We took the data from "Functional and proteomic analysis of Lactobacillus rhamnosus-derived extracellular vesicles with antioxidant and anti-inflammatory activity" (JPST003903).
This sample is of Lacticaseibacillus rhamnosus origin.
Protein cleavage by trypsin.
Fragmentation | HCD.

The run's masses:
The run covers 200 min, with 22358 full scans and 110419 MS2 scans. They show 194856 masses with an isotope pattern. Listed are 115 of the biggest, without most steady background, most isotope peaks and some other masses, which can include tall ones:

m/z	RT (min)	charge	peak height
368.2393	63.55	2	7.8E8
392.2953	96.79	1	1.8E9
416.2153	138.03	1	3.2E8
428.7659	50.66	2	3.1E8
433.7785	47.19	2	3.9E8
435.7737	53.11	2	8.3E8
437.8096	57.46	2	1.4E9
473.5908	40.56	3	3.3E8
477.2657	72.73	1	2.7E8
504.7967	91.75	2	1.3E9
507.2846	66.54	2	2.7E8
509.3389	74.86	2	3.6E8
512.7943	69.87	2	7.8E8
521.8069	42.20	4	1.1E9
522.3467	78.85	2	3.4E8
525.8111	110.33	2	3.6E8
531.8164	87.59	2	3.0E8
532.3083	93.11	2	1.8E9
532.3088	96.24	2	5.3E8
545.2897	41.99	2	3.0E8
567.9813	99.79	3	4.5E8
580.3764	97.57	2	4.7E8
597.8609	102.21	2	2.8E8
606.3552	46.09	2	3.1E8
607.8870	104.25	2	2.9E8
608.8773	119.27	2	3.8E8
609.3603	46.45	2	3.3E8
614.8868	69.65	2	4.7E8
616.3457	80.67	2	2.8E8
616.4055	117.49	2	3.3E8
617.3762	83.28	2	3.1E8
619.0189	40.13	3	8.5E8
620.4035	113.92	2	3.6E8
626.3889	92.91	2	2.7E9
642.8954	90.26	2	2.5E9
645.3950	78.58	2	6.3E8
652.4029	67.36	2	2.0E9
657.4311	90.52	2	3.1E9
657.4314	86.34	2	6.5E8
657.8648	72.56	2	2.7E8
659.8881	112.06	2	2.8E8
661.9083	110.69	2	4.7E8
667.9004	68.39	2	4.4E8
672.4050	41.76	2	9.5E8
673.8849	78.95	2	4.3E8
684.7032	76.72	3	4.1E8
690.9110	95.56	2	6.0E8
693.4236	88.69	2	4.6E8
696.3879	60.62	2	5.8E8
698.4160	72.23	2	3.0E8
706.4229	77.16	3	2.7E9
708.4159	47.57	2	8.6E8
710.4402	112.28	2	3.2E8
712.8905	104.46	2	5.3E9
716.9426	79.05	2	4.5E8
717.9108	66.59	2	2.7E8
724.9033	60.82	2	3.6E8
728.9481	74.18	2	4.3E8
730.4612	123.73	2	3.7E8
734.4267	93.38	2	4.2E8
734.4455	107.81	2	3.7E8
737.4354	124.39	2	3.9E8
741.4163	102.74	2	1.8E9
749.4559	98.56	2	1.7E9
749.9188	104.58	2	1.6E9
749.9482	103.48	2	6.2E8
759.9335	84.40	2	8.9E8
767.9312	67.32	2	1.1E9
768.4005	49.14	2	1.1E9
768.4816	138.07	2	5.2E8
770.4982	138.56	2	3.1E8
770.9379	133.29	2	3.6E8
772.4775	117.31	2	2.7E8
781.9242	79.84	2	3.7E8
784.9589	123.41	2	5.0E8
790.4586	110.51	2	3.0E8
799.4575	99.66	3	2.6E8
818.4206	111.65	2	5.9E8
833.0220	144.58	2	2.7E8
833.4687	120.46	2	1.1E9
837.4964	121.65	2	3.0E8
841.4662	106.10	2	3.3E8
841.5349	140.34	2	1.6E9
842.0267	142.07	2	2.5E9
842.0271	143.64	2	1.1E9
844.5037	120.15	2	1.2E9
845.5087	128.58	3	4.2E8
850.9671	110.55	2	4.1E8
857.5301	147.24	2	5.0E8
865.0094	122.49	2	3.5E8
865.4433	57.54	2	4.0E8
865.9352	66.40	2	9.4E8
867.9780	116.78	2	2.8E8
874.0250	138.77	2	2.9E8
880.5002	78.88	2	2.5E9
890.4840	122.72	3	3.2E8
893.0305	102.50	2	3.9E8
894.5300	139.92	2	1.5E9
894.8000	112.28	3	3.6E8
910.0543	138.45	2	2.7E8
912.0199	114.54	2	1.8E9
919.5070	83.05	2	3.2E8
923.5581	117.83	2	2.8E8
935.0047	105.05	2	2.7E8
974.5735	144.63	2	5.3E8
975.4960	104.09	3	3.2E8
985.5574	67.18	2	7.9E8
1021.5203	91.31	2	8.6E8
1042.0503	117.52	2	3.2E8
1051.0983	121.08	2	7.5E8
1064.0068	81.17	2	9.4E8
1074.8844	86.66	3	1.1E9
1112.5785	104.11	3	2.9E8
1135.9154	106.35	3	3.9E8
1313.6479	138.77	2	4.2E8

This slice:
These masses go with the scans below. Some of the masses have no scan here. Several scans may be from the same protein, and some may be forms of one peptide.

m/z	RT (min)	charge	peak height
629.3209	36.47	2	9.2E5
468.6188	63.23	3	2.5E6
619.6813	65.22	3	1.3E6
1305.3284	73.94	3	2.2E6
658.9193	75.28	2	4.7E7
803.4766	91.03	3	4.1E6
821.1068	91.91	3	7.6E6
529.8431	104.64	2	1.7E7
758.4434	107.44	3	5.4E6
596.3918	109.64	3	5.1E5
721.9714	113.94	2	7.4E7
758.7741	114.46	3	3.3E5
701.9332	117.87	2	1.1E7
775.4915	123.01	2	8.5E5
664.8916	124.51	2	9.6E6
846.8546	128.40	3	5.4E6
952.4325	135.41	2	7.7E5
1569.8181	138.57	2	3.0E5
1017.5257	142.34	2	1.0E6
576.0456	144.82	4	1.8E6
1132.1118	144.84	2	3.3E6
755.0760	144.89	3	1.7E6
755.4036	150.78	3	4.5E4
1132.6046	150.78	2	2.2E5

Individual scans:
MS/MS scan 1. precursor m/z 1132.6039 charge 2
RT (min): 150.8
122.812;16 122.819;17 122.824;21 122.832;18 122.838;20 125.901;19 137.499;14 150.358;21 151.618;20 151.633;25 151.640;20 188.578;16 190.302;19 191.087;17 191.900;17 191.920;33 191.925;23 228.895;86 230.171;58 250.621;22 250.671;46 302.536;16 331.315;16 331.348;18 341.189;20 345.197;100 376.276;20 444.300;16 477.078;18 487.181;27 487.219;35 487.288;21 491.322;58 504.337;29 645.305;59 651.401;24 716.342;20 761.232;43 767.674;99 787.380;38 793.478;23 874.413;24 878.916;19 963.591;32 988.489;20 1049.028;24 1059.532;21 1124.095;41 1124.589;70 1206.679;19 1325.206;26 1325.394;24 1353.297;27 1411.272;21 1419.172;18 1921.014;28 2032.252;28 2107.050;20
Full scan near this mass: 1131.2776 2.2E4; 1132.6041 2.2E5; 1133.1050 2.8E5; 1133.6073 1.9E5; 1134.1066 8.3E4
Matches:
1. [TMT6plex]-N[Deamidated]ANDAASIANEVAAAFQK[TMT6plex] - strong, 95%
Annotation: {"y_1": 376.276, "y_2": 504.337, "y_3": 651.401, "y_5": 793.478, "y_7": 963.591, "y_9": 1206.679, "b_1": 345.197, "b_4": 645.305, "b_5": 716.342, "b_6": 787.380, "b_7": 874.413, "p-NH3++": 1124.095, "cleaved tag": 230.171, "p-NH3++ isotope": 1124.589}

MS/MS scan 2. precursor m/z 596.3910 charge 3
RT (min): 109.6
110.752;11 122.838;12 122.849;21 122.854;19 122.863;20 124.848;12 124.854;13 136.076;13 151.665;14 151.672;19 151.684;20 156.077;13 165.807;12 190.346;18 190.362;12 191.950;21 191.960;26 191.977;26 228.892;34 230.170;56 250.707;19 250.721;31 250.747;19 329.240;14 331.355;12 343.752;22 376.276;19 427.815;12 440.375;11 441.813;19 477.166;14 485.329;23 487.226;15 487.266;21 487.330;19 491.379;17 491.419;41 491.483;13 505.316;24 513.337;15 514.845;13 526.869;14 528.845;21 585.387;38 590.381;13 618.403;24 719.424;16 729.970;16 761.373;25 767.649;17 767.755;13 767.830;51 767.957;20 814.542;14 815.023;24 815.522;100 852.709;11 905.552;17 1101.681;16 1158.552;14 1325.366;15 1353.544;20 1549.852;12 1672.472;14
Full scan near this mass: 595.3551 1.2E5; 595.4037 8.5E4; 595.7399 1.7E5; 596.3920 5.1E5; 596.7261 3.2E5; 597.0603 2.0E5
Matches:
1. [TMT6plex]-VK[TMT6plex]PVSSIIEK[TMT6plex] - very strong, 99%
Annotation: {"y_1": 376.276, "y_2": 505.316, "y_3": 618.403, "y_6": 905.552, "y_8": 1101.681, "y_9++": 729.970, "b_1": 329.240, "b_2++": 343.752, "b_4++": 441.813, "b_5++": 485.329, "b_6++": 528.845, "b_7++": 585.387, "cleaved tag": 230.170}

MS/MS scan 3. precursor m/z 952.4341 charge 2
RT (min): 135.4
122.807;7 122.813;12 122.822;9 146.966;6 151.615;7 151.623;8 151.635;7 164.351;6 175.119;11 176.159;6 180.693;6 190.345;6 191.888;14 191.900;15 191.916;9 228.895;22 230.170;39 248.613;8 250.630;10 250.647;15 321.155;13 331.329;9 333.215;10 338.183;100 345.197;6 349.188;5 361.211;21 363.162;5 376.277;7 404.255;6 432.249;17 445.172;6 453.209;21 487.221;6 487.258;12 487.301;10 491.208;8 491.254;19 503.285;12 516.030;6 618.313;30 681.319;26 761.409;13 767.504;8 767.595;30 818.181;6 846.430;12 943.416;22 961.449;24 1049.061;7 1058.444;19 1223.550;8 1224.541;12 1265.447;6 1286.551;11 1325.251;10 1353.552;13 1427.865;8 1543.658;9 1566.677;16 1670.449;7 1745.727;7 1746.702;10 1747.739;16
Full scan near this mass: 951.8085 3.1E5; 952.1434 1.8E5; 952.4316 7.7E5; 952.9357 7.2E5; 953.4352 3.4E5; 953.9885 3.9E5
Matches:
1. [TMT6plex]-MAADLDDFDLDDYR - very strong, 99%
Annotation: {"y_1": 175.119, "y_2": 338.183, "y_3": 453.209, "y_5": 681.319, "y_7": 943.416, "y_8": 1058.444, "y_10": 1286.551, "y_13": 1543.658, "b_1": 361.211, "b_2": 432.249, "b_3": 503.285, "b_4": 618.313, "b_6": 846.430, "b_7": 961.449, "b_9": 1223.550, "b_12": 1566.677, "y_2-NH3": 321.155, "a_1": 333.215, "a_2": 404.255, "cleaved tag": 230.170}

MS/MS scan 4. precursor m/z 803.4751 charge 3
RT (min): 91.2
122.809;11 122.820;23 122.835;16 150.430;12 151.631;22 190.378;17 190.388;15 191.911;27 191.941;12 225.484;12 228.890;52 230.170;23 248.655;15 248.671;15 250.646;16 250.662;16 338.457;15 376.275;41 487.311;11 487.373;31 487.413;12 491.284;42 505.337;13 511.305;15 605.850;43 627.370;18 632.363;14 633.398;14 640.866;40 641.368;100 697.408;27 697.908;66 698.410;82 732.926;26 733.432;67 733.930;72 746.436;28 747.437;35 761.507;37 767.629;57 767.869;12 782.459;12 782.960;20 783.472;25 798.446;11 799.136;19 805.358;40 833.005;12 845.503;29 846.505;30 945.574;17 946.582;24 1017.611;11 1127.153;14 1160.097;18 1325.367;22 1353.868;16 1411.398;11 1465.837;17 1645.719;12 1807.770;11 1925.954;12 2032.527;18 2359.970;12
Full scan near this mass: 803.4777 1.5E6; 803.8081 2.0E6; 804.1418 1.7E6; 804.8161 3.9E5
Matches:
1. [TMT6plex]-K[TMT6plex]PSYSSTALAVVNQQK[TMT6plex] - strong, 90%
Annotation: {"y_1": 376.275, "y_4": 746.436, "y_5": 845.503, "b_5++": 511.305, "b_8++": 640.866, "b_9++": 697.408, "b_10++": 732.926, "b_11++": 782.459, "y_2-NH3": 487.311, "cleaved tag": 230.170, "b_11++ isotope": 782.960, "y_5 isotope": 846.505}

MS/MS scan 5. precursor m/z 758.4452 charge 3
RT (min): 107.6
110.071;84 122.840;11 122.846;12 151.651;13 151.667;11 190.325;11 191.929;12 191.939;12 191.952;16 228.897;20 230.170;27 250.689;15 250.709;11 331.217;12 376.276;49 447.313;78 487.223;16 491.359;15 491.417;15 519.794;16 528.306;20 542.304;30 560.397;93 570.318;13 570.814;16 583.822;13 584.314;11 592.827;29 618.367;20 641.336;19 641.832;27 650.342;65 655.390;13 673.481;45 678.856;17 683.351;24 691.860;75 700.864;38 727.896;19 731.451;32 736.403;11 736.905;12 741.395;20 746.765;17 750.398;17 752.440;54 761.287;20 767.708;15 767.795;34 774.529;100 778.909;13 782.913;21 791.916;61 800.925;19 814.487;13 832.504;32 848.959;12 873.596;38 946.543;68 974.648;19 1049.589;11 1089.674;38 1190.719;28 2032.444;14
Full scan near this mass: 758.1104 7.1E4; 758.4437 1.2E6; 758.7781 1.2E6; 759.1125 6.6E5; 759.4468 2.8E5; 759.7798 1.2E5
Matches:
1. [TMT6plex]-TISSITNHTDTVTILAK[TMT6plex] - very strong, 99%
Annotation: {"y_1": 376.276, "y_2": 447.313, "y_3": 560.397, "y_4": 673.481, "y_5": 774.529, "y_6": 873.596, "y_7": 974.648, "y_8": 1089.674, "y_9": 1190.719, "b_1": 331.217, "b_4": 618.367, "b_5": 731.451, "b_6": 832.504, "b_7": 946.543, "b_8++": 542.304, "b_9++": 592.827, "b_10++": 650.342, "b_11++": 700.864, "b_12++": 750.398, "b_13++": 800.925, "y_10-H2O++": 655.390, "b_6-H2O": 814.487, "b_9-H2O++": 583.822, "b_9-NH3++": 584.314, "b_10-H2O++": 641.336, "b_10-NH3++": 641.832, "b_11-H2O++": 691.860, "b_12-H2O++": 741.395, "b_13-H2O++": 791.916, "b_14-NH3++": 848.959, "p-H2O+++": 752.440, "Imm-H": 110.071, "cleaved tag": 230.170}

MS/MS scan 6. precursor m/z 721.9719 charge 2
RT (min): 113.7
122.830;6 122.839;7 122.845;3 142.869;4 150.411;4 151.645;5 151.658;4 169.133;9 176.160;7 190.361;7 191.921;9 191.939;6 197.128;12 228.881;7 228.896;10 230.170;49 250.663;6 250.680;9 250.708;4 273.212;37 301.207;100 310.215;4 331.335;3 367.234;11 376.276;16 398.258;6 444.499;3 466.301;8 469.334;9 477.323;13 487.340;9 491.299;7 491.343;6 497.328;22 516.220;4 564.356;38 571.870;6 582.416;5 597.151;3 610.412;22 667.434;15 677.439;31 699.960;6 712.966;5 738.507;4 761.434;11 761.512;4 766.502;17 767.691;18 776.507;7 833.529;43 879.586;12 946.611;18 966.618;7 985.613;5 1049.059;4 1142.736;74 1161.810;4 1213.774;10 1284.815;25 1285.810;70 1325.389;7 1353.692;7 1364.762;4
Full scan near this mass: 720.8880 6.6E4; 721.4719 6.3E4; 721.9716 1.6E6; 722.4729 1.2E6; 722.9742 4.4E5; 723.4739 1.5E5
Matches:
1. [TMT6plex]-APVLGVISTK[TMT6plex] - very strong, 99%
Annotation: {"y_1": 376.276, "y_2": 477.323, "y_3": 564.356, "y_4": 677.439, "y_5": 776.507, "y_6": 833.529, "y_7": 946.611, "y_9": 1142.736, "y_9++": 571.870, "b_1": 301.207, "b_2": 398.258, "b_3": 497.328, "b_4": 610.412, "b_5": 667.434, "b_6": 766.502, "b_7": 879.586, "b_8": 966.618, "a_1": 273.212, "a_3": 469.334, "a_4": 582.416, "a_6": 738.507, "p-H2O++": 712.966, "internal-PV-CO": 169.133, "internal-PV": 197.128, "internal-PVL": 310.215, "internal-PVLG": 367.234, "internal-PVLGV": 466.301, "cleaved tag": 230.170}

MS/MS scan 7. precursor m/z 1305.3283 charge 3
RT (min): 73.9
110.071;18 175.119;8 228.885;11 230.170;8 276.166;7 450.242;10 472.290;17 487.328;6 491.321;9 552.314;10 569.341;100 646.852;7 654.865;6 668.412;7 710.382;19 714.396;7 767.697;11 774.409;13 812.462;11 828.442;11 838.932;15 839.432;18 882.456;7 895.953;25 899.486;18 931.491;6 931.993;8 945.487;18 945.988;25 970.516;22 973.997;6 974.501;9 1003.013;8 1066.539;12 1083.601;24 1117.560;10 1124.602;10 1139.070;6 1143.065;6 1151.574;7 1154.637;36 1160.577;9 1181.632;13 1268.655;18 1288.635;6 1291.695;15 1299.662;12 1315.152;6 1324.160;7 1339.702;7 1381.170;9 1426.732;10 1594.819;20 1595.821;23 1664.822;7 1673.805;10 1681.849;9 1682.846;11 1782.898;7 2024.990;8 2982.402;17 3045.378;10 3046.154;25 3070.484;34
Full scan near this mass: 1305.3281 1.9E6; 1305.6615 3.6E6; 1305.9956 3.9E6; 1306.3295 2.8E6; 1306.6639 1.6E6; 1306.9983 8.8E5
Matches:
1. [TMT6plex]-LENQNAALAHQQENVGGQTSPASASGPQSGSVPPVTR - strong, 95%
Annotation: {"y_1": 175.119, "y_2": 276.166, "y_5": 569.341, "y_6": 668.412, "y_8": 812.462, "y_11": 1124.602, "y_12": 1181.632, "y_13": 1268.655, "y_14": 1339.702, "y_15": 1426.732, "y_17": 1594.819, "y_18": 1681.849, "y_19": 1782.898, "y_22": 2024.990, "y_34++": 1664.822, "b_4": 714.396, "b_5": 828.442, "b_6": 899.486, "b_7": 970.516, "b_8": 1083.601, "b_9": 1154.637, "b_10": 1291.695, "b_11++": 710.382, "b_12++": 774.409, "b_13++": 838.932, "b_14++": 895.953, "b_15++": 945.487, "b_16++": 973.997, "b_18++": 1066.539, "b_20++": 1160.577, "y_5-NH3": 552.314, "b_6-NH3": 882.456, "b_20-H2O++": 1151.574, "b_24-NH3++": 1315.152, "internal-LAHQ": 450.242, "Imm-H": 110.071, "cleaved tag": 230.170, "b_13++ isotope": 839.432, "b_15++ isotope": 945.988, "b_16++ isotope": 974.501, "y_17 isotope": 1595.821, "y_18 isotope": 1682.846}

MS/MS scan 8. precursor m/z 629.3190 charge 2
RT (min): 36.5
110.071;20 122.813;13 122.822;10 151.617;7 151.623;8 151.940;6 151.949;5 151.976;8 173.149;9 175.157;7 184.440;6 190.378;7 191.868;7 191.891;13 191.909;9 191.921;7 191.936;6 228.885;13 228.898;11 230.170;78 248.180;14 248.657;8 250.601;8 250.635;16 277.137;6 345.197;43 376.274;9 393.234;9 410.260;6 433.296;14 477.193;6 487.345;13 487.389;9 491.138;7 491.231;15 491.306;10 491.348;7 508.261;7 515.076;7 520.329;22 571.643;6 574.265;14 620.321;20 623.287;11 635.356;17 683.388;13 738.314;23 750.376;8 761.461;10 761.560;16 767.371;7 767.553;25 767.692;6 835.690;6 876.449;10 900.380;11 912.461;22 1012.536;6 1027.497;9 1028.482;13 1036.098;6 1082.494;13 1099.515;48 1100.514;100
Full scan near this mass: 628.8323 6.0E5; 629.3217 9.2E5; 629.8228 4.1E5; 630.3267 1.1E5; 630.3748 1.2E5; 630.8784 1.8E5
Matches:
1. [TMT6plex]-YDDDSGK[TMT6plex] - strong, 90%
Annotation: {"y_1": 376.274, "y_2": 433.296, "y_3": 520.329, "y_4": 635.356, "y_5": 750.376, "b_1": 393.234, "b_2": 508.261, "b_3": 623.287, "b_4": 738.314, "p-H2O++": 620.321, "cleaved tag": 230.170}

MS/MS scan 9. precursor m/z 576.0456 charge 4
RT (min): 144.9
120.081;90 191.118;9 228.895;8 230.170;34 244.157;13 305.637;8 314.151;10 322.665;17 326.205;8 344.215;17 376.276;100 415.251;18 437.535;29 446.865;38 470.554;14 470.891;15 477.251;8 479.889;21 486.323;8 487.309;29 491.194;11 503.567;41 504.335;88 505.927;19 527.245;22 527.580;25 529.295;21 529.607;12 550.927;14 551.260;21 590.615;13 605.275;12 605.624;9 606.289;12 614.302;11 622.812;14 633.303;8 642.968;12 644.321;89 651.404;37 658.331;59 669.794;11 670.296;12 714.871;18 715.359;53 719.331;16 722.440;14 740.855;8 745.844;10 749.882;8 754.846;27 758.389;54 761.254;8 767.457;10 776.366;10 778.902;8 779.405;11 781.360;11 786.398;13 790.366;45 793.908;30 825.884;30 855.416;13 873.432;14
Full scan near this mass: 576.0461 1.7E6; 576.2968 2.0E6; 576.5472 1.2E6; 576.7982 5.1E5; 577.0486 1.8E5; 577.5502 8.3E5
Compared with scan 1, this peptide measures about 36.96 Da heavier. Shared peaks include that scan's y_1, y_2 and y_3.
Matches:
1. [TMT6plex]-NANDAASIANEVAAAFQK[TMT6plex] with a calcium ion in place of two protons (+37.947 Da) (unlocalised) - strong, 90%
Annotation: {"y_1": 376.276, "y_2": 504.335, "y_3": 651.404, "y_3++": 326.205, "y_4": 722.440, "y_9++": 622.812, "y_10++": 658.331, "y_11++": 714.871, "y_12++": 758.389, "y_13++": 793.908, "b_1": 344.215, "b_2": 415.251, "b_3": 529.295, "b_4": 644.321, "b_5": 715.359, "b_6": 786.398, "b_7": 873.432, "y_2-H2O": 486.323, "y_2-NH3": 487.309, "y_2-NH3++": 244.157, "y_9-NH3++": 614.302, "y_12-NH3++": 749.882, "b_7-H2O": 855.416, "Imm-F": 120.081, "cleaved tag": 230.170}

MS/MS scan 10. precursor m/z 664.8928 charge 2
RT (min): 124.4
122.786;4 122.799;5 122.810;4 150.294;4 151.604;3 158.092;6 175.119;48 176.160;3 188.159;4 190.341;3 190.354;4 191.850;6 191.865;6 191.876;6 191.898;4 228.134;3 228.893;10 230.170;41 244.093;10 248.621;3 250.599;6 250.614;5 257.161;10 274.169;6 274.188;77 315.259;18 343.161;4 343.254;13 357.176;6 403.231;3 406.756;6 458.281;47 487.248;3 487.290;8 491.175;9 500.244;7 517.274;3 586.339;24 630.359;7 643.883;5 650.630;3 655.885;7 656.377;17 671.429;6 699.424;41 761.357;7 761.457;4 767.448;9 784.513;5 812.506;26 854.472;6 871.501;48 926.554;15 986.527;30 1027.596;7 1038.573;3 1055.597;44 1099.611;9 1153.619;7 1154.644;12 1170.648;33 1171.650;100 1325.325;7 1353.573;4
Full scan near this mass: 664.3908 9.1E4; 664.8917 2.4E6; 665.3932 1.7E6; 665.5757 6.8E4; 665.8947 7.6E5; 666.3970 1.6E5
Matches:
1. [TMT6plex]-IDQLINEVR - very strong, 99%
Annotation: {"y_1": 175.119, "y_2": 274.188, "y_3": 403.231, "y_4": 517.274, "y_5": 630.359, "y_7": 871.501, "y_8": 986.527, "b_1": 343.254, "b_2": 458.281, "b_3": 586.339, "b_4": 699.424, "b_5": 812.506, "b_6": 926.554, "b_7": 1055.597, "y_1-NH3": 158.092, "y_2-NH3": 257.161, "y_4-NH3": 500.244, "y_7-NH3": 854.472, "b_7-NH3": 1038.573, "a_1": 315.259, "a_4": 671.429, "a_5": 784.513, "a_7": 1027.596, "p-H2O++": 655.885, "p-NH3++": 656.377, "internal-IN": 228.134, "internal-DQ": 244.093, "internal-NEV": 343.161, "internal-DQL": 357.176, "cleaved tag": 230.170}

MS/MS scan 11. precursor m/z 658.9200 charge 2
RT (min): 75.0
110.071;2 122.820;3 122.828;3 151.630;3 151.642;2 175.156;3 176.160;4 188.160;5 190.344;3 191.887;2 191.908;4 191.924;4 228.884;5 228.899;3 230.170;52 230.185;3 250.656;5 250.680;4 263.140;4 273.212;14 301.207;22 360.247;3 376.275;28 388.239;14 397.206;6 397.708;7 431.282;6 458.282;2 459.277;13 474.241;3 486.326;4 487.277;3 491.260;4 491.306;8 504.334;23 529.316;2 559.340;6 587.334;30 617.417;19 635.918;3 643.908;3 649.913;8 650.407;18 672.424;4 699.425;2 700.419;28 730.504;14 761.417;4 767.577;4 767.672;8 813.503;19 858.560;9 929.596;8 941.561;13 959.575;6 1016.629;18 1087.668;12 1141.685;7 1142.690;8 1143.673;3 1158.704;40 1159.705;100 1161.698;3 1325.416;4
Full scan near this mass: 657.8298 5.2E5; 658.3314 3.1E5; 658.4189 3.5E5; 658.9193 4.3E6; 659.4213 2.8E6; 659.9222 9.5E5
Matches:
1. [TMT6plex]-ASAQLLQK[TMT6plex] - very strong, 99%
Annotation: {"y_1": 376.275, "y_2": 504.334, "y_3": 617.417, "y_4": 730.504, "y_5": 858.560, "y_6": 929.596, "y_7": 1016.629, "b_1": 301.207, "b_2": 388.239, "b_3": 459.277, "b_4": 587.334, "b_5": 700.419, "b_6": 813.503, "b_7": 941.561, "y_2-H2O": 486.326, "a_1": 273.212, "a_2": 360.247, "a_3": 431.282, "a_4": 559.340, "a_5": 672.424, "p-H2O++": 649.913, "p-NH3++": 650.407, "cleaved tag": 230.170}

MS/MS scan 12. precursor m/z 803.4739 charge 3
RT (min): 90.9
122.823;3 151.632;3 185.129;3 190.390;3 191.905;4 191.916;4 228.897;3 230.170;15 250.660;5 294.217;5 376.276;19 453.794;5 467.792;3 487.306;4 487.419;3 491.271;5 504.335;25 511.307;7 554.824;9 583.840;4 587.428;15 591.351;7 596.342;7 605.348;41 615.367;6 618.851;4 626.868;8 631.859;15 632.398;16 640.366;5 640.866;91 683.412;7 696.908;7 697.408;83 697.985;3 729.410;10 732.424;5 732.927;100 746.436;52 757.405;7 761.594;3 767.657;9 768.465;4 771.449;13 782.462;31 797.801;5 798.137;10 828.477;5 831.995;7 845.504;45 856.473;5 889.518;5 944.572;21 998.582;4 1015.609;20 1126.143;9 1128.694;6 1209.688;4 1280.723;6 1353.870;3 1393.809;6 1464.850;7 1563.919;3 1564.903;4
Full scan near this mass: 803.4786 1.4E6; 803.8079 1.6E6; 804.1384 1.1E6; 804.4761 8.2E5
The same precursor as scan 4 and at about the same time. The peaks in common include that scan's b_5++, b_8++, b_9++, b_10++, b_11++, y_1, y_4 and y_5.
Matches:
1. [TMT6plex]-K[TMT6plex]PSYSSTALAVVNQQK[TMT6plex] - very strong, 99%
Annotation: {"y_1": 376.276, "y_2": 504.335, "y_3": 632.398, "y_4": 746.436, "y_5": 845.504, "y_6": 944.572, "y_7": 1015.609, "y_8": 1128.694, "b_1": 587.428, "b_1++": 294.217, "b_4++": 467.792, "b_5++": 511.307, "b_6++": 554.824, "b_7": 1209.688, "b_7++": 605.348, "b_8": 1280.723, "b_8++": 640.866, "b_9": 1393.809, "b_9++": 697.408, "b_10": 1464.850, "b_10++": 732.927, "b_11": 1563.919, "b_11++": 782.462, "b_12++": 831.995, "y_2-NH3": 487.306, "y_3-NH3": 615.367, "y_4-NH3": 729.410, "y_5-NH3": 828.477, "y_7-NH3": 998.582, "b_7-H2O++": 596.342, "b_8-H2O++": 631.859, "p-NH3+++": 797.801, "internal-AL": 185.129, "cleaved tag": 230.170, "p-NH3+++ isotope": 798.137}

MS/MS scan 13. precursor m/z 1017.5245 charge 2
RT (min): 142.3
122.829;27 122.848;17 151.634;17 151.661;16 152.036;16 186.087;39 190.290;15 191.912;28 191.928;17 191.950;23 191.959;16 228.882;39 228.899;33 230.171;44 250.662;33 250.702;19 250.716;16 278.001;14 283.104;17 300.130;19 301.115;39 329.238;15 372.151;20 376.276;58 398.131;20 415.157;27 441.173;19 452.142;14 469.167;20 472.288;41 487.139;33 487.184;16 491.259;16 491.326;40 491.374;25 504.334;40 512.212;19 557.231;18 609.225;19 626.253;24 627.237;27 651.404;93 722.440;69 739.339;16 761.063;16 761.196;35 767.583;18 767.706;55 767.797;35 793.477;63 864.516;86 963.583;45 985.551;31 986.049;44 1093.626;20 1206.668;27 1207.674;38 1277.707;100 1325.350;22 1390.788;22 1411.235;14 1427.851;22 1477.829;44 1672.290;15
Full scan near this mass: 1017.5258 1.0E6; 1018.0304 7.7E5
Relative to scan 1, this peptide measures about 230.16 Da lighter. The peaks in common include scan 1's y_1, y_2, y_3, y_5, y_7 and y_9. Shifted by that mass: scan 1's b_4 to 415.157, b_6 to 557.231.
Matches:
1. NANDAASIANEVAAAFQK[TMT6plex] - very strong, 99%
Annotation: {"y_1": 376.276, "y_2": 504.334, "y_3": 651.404, "y_4": 722.440, "y_5": 793.477, "y_6": 864.516, "y_7": 963.583, "y_9": 1206.668, "y_10": 1277.707, "y_11": 1390.788, "y_12": 1477.829, "b_2": 186.087, "b_3": 300.130, "b_4": 415.157, "b_6": 557.231, "b_3-NH3": 283.104, "b_4-NH3": 398.131, "b_5-NH3": 469.167, "b_7-H2O": 626.253, "b_7-NH3": 627.237, "b_8-H2O": 739.339, "internal-AND": 301.115, "internal-ANDA": 372.151, "cleaved tag": 230.171, "y_9 isotope": 1207.674}

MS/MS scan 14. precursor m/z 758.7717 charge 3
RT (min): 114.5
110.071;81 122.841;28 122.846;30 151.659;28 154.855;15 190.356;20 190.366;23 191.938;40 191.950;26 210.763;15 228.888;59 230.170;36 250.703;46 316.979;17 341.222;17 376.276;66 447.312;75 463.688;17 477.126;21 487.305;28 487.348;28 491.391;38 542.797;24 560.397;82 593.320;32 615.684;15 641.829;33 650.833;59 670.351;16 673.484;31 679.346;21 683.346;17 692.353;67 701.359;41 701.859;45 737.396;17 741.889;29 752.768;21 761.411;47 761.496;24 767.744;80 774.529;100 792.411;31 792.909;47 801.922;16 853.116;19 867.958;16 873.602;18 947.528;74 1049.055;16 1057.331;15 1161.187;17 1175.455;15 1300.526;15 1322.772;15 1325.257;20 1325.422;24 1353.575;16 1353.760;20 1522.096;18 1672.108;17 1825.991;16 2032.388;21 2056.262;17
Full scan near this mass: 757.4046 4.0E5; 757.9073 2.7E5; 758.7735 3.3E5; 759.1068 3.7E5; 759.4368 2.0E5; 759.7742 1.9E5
Relative to scan 5, this peptide measures about 0.98 Da heavier. Recurring here: that scan's y_1, y_2, y_3, y_4, y_5 and y_6. Shifted by that mass, divided by the ion's charge: that scan's b_7 to 947.528, b_8++ to 542.797, b_9++ to 593.320, b_10++ to 650.833, b_11++ to 701.359.
Matches:
1. [TMT6plex]-TISSITN[Deamidated]HTDTVTILAK[TMT6plex] - strong, 95%
Annotation: {"y_1": 376.276, "y_2": 447.312, "y_3": 560.397, "y_4": 673.484, "y_5": 774.529, "y_6": 873.602, "b_7": 947.528, "b_8++": 542.797, "b_9++": 593.320, "b_10++": 650.833, "b_11++": 701.359, "b_10-H2O++": 641.829, "b_11-H2O++": 692.353, "b_12-H2O++": 741.889, "b_13-H2O++": 792.411, "b_13-NH3++": 792.909, "p-H2O+++": 752.768, "Imm-H": 110.071, "cleaved tag": 230.170, "b_11++ isotope": 701.859}

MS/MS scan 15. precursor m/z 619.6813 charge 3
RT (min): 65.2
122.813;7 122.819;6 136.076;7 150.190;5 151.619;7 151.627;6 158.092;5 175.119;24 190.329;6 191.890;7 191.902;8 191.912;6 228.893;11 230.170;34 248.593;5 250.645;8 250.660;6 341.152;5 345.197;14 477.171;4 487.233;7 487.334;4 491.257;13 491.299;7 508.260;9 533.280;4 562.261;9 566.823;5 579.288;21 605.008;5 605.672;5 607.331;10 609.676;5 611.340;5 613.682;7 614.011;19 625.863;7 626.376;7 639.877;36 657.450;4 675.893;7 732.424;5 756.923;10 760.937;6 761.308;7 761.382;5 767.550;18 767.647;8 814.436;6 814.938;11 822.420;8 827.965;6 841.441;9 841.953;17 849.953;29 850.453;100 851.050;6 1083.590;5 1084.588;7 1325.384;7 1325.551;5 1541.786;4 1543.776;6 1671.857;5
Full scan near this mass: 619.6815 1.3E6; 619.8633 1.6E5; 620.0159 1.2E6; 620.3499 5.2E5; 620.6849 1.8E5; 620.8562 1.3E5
Matches:
1. [TMT6plex]-DYVTNVK[TMT6plex]PSGYR - very strong, 99%
Annotation: {"y_1": 175.119, "y_5": 579.288, "y_9++": 625.863, "y_11++": 756.923, "b_1": 345.197, "b_2": 508.260, "b_3": 607.331, "b_5": 822.420, "b_7++": 639.877, "y_1-NH3": 158.092, "y_5-NH3": 562.261, "y_8-NH3++": 566.823, "p-H2O+++": 613.682, "p-NH3+++": 614.011, "Imm-Y": 136.076, "cleaved tag": 230.170}

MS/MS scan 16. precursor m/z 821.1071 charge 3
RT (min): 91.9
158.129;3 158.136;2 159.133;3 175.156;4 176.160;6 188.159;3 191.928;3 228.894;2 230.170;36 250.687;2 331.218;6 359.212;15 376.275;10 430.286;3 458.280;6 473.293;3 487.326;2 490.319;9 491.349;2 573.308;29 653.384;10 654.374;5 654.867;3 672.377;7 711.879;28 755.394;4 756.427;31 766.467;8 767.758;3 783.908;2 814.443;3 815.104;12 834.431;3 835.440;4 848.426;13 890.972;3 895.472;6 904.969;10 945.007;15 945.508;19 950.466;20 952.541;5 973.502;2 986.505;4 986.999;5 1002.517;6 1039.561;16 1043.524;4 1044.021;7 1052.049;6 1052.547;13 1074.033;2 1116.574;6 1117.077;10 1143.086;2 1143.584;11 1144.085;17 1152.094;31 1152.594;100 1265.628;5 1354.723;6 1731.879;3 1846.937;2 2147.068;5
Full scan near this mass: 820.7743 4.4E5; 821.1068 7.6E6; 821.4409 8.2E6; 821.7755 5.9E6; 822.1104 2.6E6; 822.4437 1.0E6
Matches:
1. [TMT6plex]-EVDVYDK[TMT6plex]DSGELYNK[TMT6plex] - very strong, 99%
Annotation: {"y_1": 376.275, "y_2": 490.319, "y_3": 653.384, "y_4": 766.467, "y_7": 1039.561, "y_9++": 756.427, "y_11++": 895.472, "y_12++": 945.007, "y_13++": 1002.517, "y_14++": 1052.049, "b_1": 359.212, "b_2": 458.280, "b_3": 573.308, "b_4": 672.377, "b_5": 835.440, "b_6": 950.466, "b_8++": 711.879, "b_9++": 755.394, "b_10++": 783.908, "b_11++": 848.426, "b_12++": 904.969, "b_13++": 986.505, "b_14++": 1043.524, "y_2-NH3": 473.293, "a_1": 331.218, "a_2": 430.286, "p-H2O+++": 815.104, "cleaved tag": 230.170, "y_12++ isotope": 945.508, "b_13++ isotope": 986.999, "b_14++ isotope": 1044.021, "y_14++ isotope": 1052.547}

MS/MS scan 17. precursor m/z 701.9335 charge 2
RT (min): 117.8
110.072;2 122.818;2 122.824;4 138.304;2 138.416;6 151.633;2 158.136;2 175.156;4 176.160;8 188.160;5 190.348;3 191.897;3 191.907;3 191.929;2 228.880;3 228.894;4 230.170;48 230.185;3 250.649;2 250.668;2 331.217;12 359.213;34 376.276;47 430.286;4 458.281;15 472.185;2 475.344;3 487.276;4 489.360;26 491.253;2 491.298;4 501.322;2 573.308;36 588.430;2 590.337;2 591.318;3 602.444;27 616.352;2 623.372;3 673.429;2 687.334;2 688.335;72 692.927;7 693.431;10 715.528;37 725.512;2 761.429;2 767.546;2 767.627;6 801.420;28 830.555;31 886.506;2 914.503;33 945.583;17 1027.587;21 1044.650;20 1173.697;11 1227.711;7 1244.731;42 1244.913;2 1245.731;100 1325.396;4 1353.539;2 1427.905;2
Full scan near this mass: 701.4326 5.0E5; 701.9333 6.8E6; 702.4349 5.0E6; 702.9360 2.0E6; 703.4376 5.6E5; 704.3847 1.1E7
Matches:
1. [TMT6plex]-EVDDILLK[TMT6plex] - very strong, 99%
Annotation: {"y_1": 376.276, "y_2": 489.360, "y_3": 602.444, "y_4": 715.528, "y_5": 830.555, "y_6": 945.583, "y_7": 1044.650, "b_1": 359.213, "b_2": 458.281, "b_3": 573.308, "b_4": 688.335, "b_5": 801.420, "b_6": 914.503, "b_7": 1027.587, "a_1": 331.217, "a_2": 430.286, "a_6": 886.506, "p-H2O++": 692.927, "cleaved tag": 230.170, "p-H2O++ isotope": 693.431}

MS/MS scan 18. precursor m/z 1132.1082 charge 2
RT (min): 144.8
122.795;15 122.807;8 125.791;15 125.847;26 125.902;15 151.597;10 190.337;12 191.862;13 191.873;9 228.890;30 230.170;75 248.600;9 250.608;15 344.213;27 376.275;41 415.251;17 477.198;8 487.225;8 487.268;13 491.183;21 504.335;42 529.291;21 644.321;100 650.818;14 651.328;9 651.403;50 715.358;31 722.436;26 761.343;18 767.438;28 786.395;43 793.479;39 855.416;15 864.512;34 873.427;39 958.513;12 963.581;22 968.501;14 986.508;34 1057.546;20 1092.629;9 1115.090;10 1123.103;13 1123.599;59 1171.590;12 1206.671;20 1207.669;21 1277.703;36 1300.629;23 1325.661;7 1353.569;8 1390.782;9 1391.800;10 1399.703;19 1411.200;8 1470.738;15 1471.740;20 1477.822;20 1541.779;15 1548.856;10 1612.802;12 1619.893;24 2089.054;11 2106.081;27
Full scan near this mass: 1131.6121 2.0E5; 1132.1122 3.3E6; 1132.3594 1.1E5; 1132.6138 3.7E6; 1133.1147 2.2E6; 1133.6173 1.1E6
Against scan 13, the neutral mass is about 229.17 Da heavier. The peaks in common include scan 13's y_4, y_5, y_6, y_7, y_9, y_10, y_11 and y_12. Shifted by that mass: scan 13's b_2 to 415.251, b_3 to 529.291, b_4 to 644.321, b_6 to 786.395.
Matches:
1. [TMT6plex]-NANDAASIANEVAAAFQK[TMT6plex] - very strong, 99%
Annotation: {"y_1": 376.275, "y_2": 504.335, "y_3": 651.403, "y_4": 722.436, "y_5": 793.479, "y_6": 864.512, "y_7": 963.581, "y_8": 1092.629, "y_9": 1206.671, "y_10": 1277.703, "y_11": 1390.782, "y_12": 1477.822, "y_13": 1548.856, "y_14": 1619.893, "b_1": 344.213, "b_2": 415.251, "b_3": 529.291, "b_4": 644.321, "b_5": 715.358, "b_6": 786.395, "b_7": 873.427, "b_8": 986.508, "b_9": 1057.546, "b_10": 1171.590, "b_11": 1300.629, "b_12": 1399.703, "b_13": 1470.738, "b_14": 1541.779, "b_15": 1612.802, "b_7-H2O": 855.416, "b_8-H2O": 968.501, "a_8": 958.513, "p-H2O++": 1123.103, "p-NH3++": 1123.599, "cleaved tag": 230.170, "y_9 isotope": 1207.669, "b_13 isotope": 1471.740}

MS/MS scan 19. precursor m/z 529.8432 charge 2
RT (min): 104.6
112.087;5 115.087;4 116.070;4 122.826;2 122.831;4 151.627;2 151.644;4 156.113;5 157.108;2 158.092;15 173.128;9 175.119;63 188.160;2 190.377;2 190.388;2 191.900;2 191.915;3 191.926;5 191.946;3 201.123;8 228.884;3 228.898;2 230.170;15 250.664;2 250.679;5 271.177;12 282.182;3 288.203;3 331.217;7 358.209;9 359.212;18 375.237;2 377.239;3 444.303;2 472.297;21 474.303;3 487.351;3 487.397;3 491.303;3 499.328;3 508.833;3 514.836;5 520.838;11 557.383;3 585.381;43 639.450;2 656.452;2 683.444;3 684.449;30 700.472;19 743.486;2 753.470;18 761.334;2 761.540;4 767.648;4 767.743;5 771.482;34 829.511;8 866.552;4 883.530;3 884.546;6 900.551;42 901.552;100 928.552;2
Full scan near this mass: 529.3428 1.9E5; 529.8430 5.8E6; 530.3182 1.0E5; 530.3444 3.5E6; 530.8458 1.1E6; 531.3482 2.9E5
Matches:
1. [TMT6plex]-ELLVSLR - very strong, 99%
Annotation: {"y_1": 175.119, "y_2": 288.203, "y_3": 375.237, "y_4": 474.303, "y_6": 700.472, "b_1": 359.212, "b_2": 472.297, "b_3": 585.381, "b_4": 684.449, "b_5": 771.482, "y_1-H2O": 157.108, "y_1-NH3": 158.092, "y_2-NH3": 271.177, "y_3-NH3": 358.209, "y_6-NH3": 683.444, "b_5-H2O": 753.470, "b_6-H2O": 866.552, "a_1": 331.217, "a_2": 444.303, "a_3": 557.383, "a_4": 656.452, "a_5": 743.486, "p-H2O++": 520.838, "internal-SL-CO": 173.128, "internal-SL": 201.123, "Imm-R-NH3": 112.087, "cleaved tag": 230.170}

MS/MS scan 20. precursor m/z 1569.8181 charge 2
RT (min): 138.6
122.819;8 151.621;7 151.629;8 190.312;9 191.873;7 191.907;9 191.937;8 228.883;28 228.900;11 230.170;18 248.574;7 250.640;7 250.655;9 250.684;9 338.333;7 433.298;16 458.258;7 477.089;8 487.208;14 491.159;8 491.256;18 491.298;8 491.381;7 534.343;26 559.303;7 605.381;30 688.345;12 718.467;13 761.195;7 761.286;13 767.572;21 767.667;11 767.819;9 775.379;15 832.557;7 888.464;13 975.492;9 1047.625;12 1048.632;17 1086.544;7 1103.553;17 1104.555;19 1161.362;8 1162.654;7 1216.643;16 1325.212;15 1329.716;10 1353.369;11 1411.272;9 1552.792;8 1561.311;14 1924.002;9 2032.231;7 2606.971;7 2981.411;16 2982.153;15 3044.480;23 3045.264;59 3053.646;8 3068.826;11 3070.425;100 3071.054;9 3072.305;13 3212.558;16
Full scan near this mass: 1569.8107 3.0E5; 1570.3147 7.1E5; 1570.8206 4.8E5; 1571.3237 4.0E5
Matches:
1. [TMT6plex]-NNTESLSQILNQNQYDSELLATGK[TMT6plex] - very strong, 99%
Annotation: {"y_2": 433.298, "y_3": 534.343, "y_4": 605.381, "y_5": 718.467, "y_8": 1047.625, "y_9": 1162.654, "b_2": 458.258, "b_3": 559.303, "b_4": 688.345, "b_5": 775.379, "b_6": 888.464, "b_7": 975.492, "b_8": 1103.553, "b_9": 1216.643, "b_10": 1329.716, "p-NH3++": 1561.311, "cleaved tag": 230.170, "b_8 isotope": 1104.555}

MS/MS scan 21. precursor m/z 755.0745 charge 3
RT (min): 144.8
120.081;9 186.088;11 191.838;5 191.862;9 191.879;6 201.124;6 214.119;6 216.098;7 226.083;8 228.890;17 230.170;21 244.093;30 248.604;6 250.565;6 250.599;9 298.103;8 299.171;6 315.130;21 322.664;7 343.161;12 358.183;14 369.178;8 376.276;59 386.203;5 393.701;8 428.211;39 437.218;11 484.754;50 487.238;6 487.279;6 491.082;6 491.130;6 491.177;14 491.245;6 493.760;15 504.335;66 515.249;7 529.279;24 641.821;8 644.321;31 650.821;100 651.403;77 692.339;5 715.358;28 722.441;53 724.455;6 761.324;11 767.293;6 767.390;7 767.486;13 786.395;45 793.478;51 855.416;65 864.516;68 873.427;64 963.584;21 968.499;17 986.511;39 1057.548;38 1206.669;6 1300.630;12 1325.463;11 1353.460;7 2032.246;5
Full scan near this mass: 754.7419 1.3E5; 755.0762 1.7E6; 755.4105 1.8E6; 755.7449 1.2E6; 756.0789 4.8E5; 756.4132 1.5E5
The same neutral mass as scan 18, in a different charge state and at about the same time. Shared peaks include that scan's y_1, y_2, y_3, y_4, y_5, y_6, y_7 and y_9.
Matches:
1. [TMT6plex]-NANDAASIANEVAAAFQK[TMT6plex] - very strong, 99%
Annotation: {"y_1": 376.276, "y_2": 504.335, "y_3": 651.403, "y_4": 722.441, "y_5": 793.478, "y_6": 864.516, "y_7": 963.584, "y_9": 1206.669, "b_4": 644.321, "b_5": 715.358, "b_6": 786.395, "b_7": 873.427, "b_8": 986.511, "b_9": 1057.548, "b_11": 1300.630, "b_7-H2O": 855.416, "b_8-H2O": 968.499, "internal-AN": 186.088, "internal-SI": 201.124, "internal-AAA": 214.119, "internal-NE-CO": 216.098, "internal-NE-H2O": 226.083, "internal-NE": 244.093, "internal-IAN": 299.171, "internal-ANE": 315.130, "internal-NEV": 343.161, "internal-SIAN": 386.203, "internal-IANE": 428.211, "Imm-F": 120.081, "cleaved tag": 230.170}

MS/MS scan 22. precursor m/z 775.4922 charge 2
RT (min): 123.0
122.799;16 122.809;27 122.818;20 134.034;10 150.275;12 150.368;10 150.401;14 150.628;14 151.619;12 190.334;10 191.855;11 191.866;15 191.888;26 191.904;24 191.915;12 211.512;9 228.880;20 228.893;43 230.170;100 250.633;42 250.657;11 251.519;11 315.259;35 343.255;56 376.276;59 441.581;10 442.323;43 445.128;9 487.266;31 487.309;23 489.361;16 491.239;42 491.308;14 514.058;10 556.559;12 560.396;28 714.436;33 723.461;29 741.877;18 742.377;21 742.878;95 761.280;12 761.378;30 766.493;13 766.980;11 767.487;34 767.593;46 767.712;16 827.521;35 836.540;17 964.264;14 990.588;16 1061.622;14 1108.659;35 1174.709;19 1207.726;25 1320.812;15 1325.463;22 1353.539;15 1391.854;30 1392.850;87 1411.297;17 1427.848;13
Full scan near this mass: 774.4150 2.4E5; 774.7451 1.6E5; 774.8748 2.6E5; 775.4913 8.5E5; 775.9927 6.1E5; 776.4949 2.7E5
Matches:
1. [TMT6plex]-IVGNTIYALK[TMT6plex] - very strong, 99%
Annotation: {"y_1": 376.276, "y_2": 489.361, "y_3": 560.396, "y_4": 723.461, "y_5": 836.540, "y_8": 1108.659, "y_9": 1207.726, "b_1": 343.255, "b_2": 442.323, "b_5": 714.436, "b_6": 827.521, "b_7": 990.588, "b_8": 1061.622, "b_9": 1174.709, "a_1": 315.259, "p-H2O++": 766.493, "p-NH3++": 766.980, "cleaved tag": 230.170}

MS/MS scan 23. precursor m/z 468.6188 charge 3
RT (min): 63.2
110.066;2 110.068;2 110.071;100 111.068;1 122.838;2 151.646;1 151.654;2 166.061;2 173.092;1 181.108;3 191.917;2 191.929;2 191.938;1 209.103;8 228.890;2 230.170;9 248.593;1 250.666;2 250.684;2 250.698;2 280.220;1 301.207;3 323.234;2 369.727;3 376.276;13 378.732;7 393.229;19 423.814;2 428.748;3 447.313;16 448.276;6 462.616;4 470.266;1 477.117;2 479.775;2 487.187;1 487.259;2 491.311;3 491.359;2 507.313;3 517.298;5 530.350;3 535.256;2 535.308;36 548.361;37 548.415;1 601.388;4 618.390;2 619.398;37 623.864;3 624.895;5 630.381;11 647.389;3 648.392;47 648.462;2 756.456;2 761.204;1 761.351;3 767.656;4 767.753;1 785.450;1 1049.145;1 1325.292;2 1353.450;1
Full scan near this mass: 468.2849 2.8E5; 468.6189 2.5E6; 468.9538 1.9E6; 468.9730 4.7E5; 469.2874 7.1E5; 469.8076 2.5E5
Matches:
1. [TMT6plex]-AFSIHATAK[TMT6plex] - very strong, 99%
Annotation: {"y_1": 376.276, "y_2": 447.313, "y_3": 548.361, "y_4": 619.398, "y_5": 756.456, "y_5++": 378.732, "b_1": 301.207, "b_2": 448.276, "b_3": 535.308, "b_4": 648.392, "b_5": 785.450, "b_5++": 393.229, "b_6++": 428.748, "y_3-H2O": 530.350, "y_4-H2O": 601.388, "y_5-H2O++": 369.727, "b_3-H2O": 517.298, "b_4-H2O": 630.381, "b_7-H2O++": 470.266, "a_3": 507.313, "p-H2O+++": 462.616, "internal-AT": 173.092, "internal-HA-CO": 181.108, "internal-HA": 209.103, "Imm-H": 110.071, "cleaved tag": 230.170}

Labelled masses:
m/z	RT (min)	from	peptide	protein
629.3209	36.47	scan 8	[TMT6plex]-YDDDSGK[TMT6plex]	Zinc ribbon domain-containing protein (A0AB74IAE3)
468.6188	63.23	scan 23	[TMT6plex]-AFSIHATAK[TMT6plex]	Capsular polysaccharide biosynthesis protein CpsC (A0A508YM03)
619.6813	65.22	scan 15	[TMT6plex]-DYVTNVK[TMT6plex]PSGYR	GTP pyrophosphokinase (A0A0E3CQT0)
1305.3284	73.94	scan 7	[TMT6plex]-LENQNAALAHQQENVGGQTSPASASGPQSGSVPPVTR	Zinc ribbon domain-containing protein (A0AB74IAE3)
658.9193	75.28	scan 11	[TMT6plex]-ASAQLLQK[TMT6plex]	Capsular polysaccharide biosynthesis protein CpsC (A0A508YM03)
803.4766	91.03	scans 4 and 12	[TMT6plex]-K[TMT6plex]PSYSSTALAVVNQQK[TMT6plex]	Capsular polysaccharide biosynthesis protein CpsC (A0A508YM03)
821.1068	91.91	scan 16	[TMT6plex]-EVDVYDK[TMT6plex]DSGELYNK[TMT6plex]	Zinc ribbon domain-containing protein (A0AB74IAE3)
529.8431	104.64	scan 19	[TMT6plex]-ELLVSLR	Capsular polysaccharide biosynthesis protein CpsC (A0A508YM03)
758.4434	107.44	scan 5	[TMT6plex]-TISSITNHTDTVTILAK[TMT6plex]	Capsular polysaccharide biosynthesis protein CpsC (A0A508YM03)
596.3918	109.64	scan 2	[TMT6plex]-VK[TMT6plex]PVSSIIEK[TMT6plex]	GTP pyrophosphokinase (A0A0E3CQT0)
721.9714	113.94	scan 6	[TMT6plex]-APVLGVISTK[TMT6plex]	Capsular polysaccharide biosynthesis protein CpsC (A0A508YM03)
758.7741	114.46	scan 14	[TMT6plex]-TISSITN[Deamidated]HTDTVTILAK[TMT6plex]	Capsular polysaccharide biosynthesis protein CpsC (A0A508YM03)
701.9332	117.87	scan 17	[TMT6plex]-EVDDILLK[TMT6plex]	rbfA
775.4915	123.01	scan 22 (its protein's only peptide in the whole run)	[TMT6plex]-IVGNTIYALK[TMT6plex]	Cardiolipin synthase (A0A179YDN7) (rests on one peptide)
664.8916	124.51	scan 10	[TMT6plex]-IDQLINEVR	rbfA
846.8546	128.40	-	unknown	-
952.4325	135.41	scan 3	[TMT6plex]-MAADLDDFDLDDYR	Zinc ribbon domain-containing protein (A0AB74IAE3)
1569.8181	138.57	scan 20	[TMT6plex]-NNTESLSQILNQNQYDSELLATGK[TMT6plex]	Capsular polysaccharide biosynthesis protein CpsC (A0A508YM03)
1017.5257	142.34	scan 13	NANDAASIANEVAAAFQK[TMT6plex]	Capsular polysaccharide biosynthesis protein CpsC (A0A508YM03)
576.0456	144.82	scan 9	[TMT6plex]-NANDAASIANEVAAAFQK[TMT6plex] with a calcium ion in place of two protons (+37.947 Da); the site is not settled	Capsular polysaccharide biosynthesis protein CpsC (A0A508YM03)
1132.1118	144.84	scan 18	[TMT6plex]-NANDAASIANEVAAAFQK[TMT6plex]	Capsular polysaccharide biosynthesis protein CpsC (A0A508YM03)
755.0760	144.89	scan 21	[TMT6plex]-NANDAASIANEVAAAFQK[TMT6plex]	Capsular polysaccharide biosynthesis protein CpsC (A0A508YM03)
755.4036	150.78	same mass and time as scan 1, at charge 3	[TMT6plex]-N[Deamidated]ANDAASIANEVAAAFQK[TMT6plex]	Capsular polysaccharide biosynthesis protein CpsC (A0A508YM03)
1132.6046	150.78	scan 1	[TMT6plex]-N[Deamidated]ANDAASIANEVAAAFQK[TMT6plex]	Capsular polysaccharide biosynthesis protein CpsC (A0A508YM03)

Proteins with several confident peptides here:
- Scans 1, 4, 5, 6, 9, 11, 12, 13, 14, 18, 19, 20, 21 and 23: 8 peptides of Capsular polysaccharide biosynthesis protein CpsC (E6L36_04780, A0A508YM03). These scans cover residues 9-15, 41-80, 92-99, 123-166 and 219-228 of its 230 residues.
- Scans 2 and 15: 2 peptides of GTP pyrophosphokinase (CYJ91_04865, A0A0E3CQT0). These scans cover residues 46-55 and 106-117 of its 225 residues.
- Scans 3, 7, 8 and 16: 4 peptides of Zinc ribbon domain-containing protein (E6L36_04070, A0AB74IAE3). These scans cover residues 30-66, 184-197, 209-223 and 236-242 of its 251 residues.
- Scans 10 and 17: 2 peptides of Ribosome-binding factor A (rbfA, A0AAP8J114). These scans cover residues 15-22 and 104-112 of its 117 residues.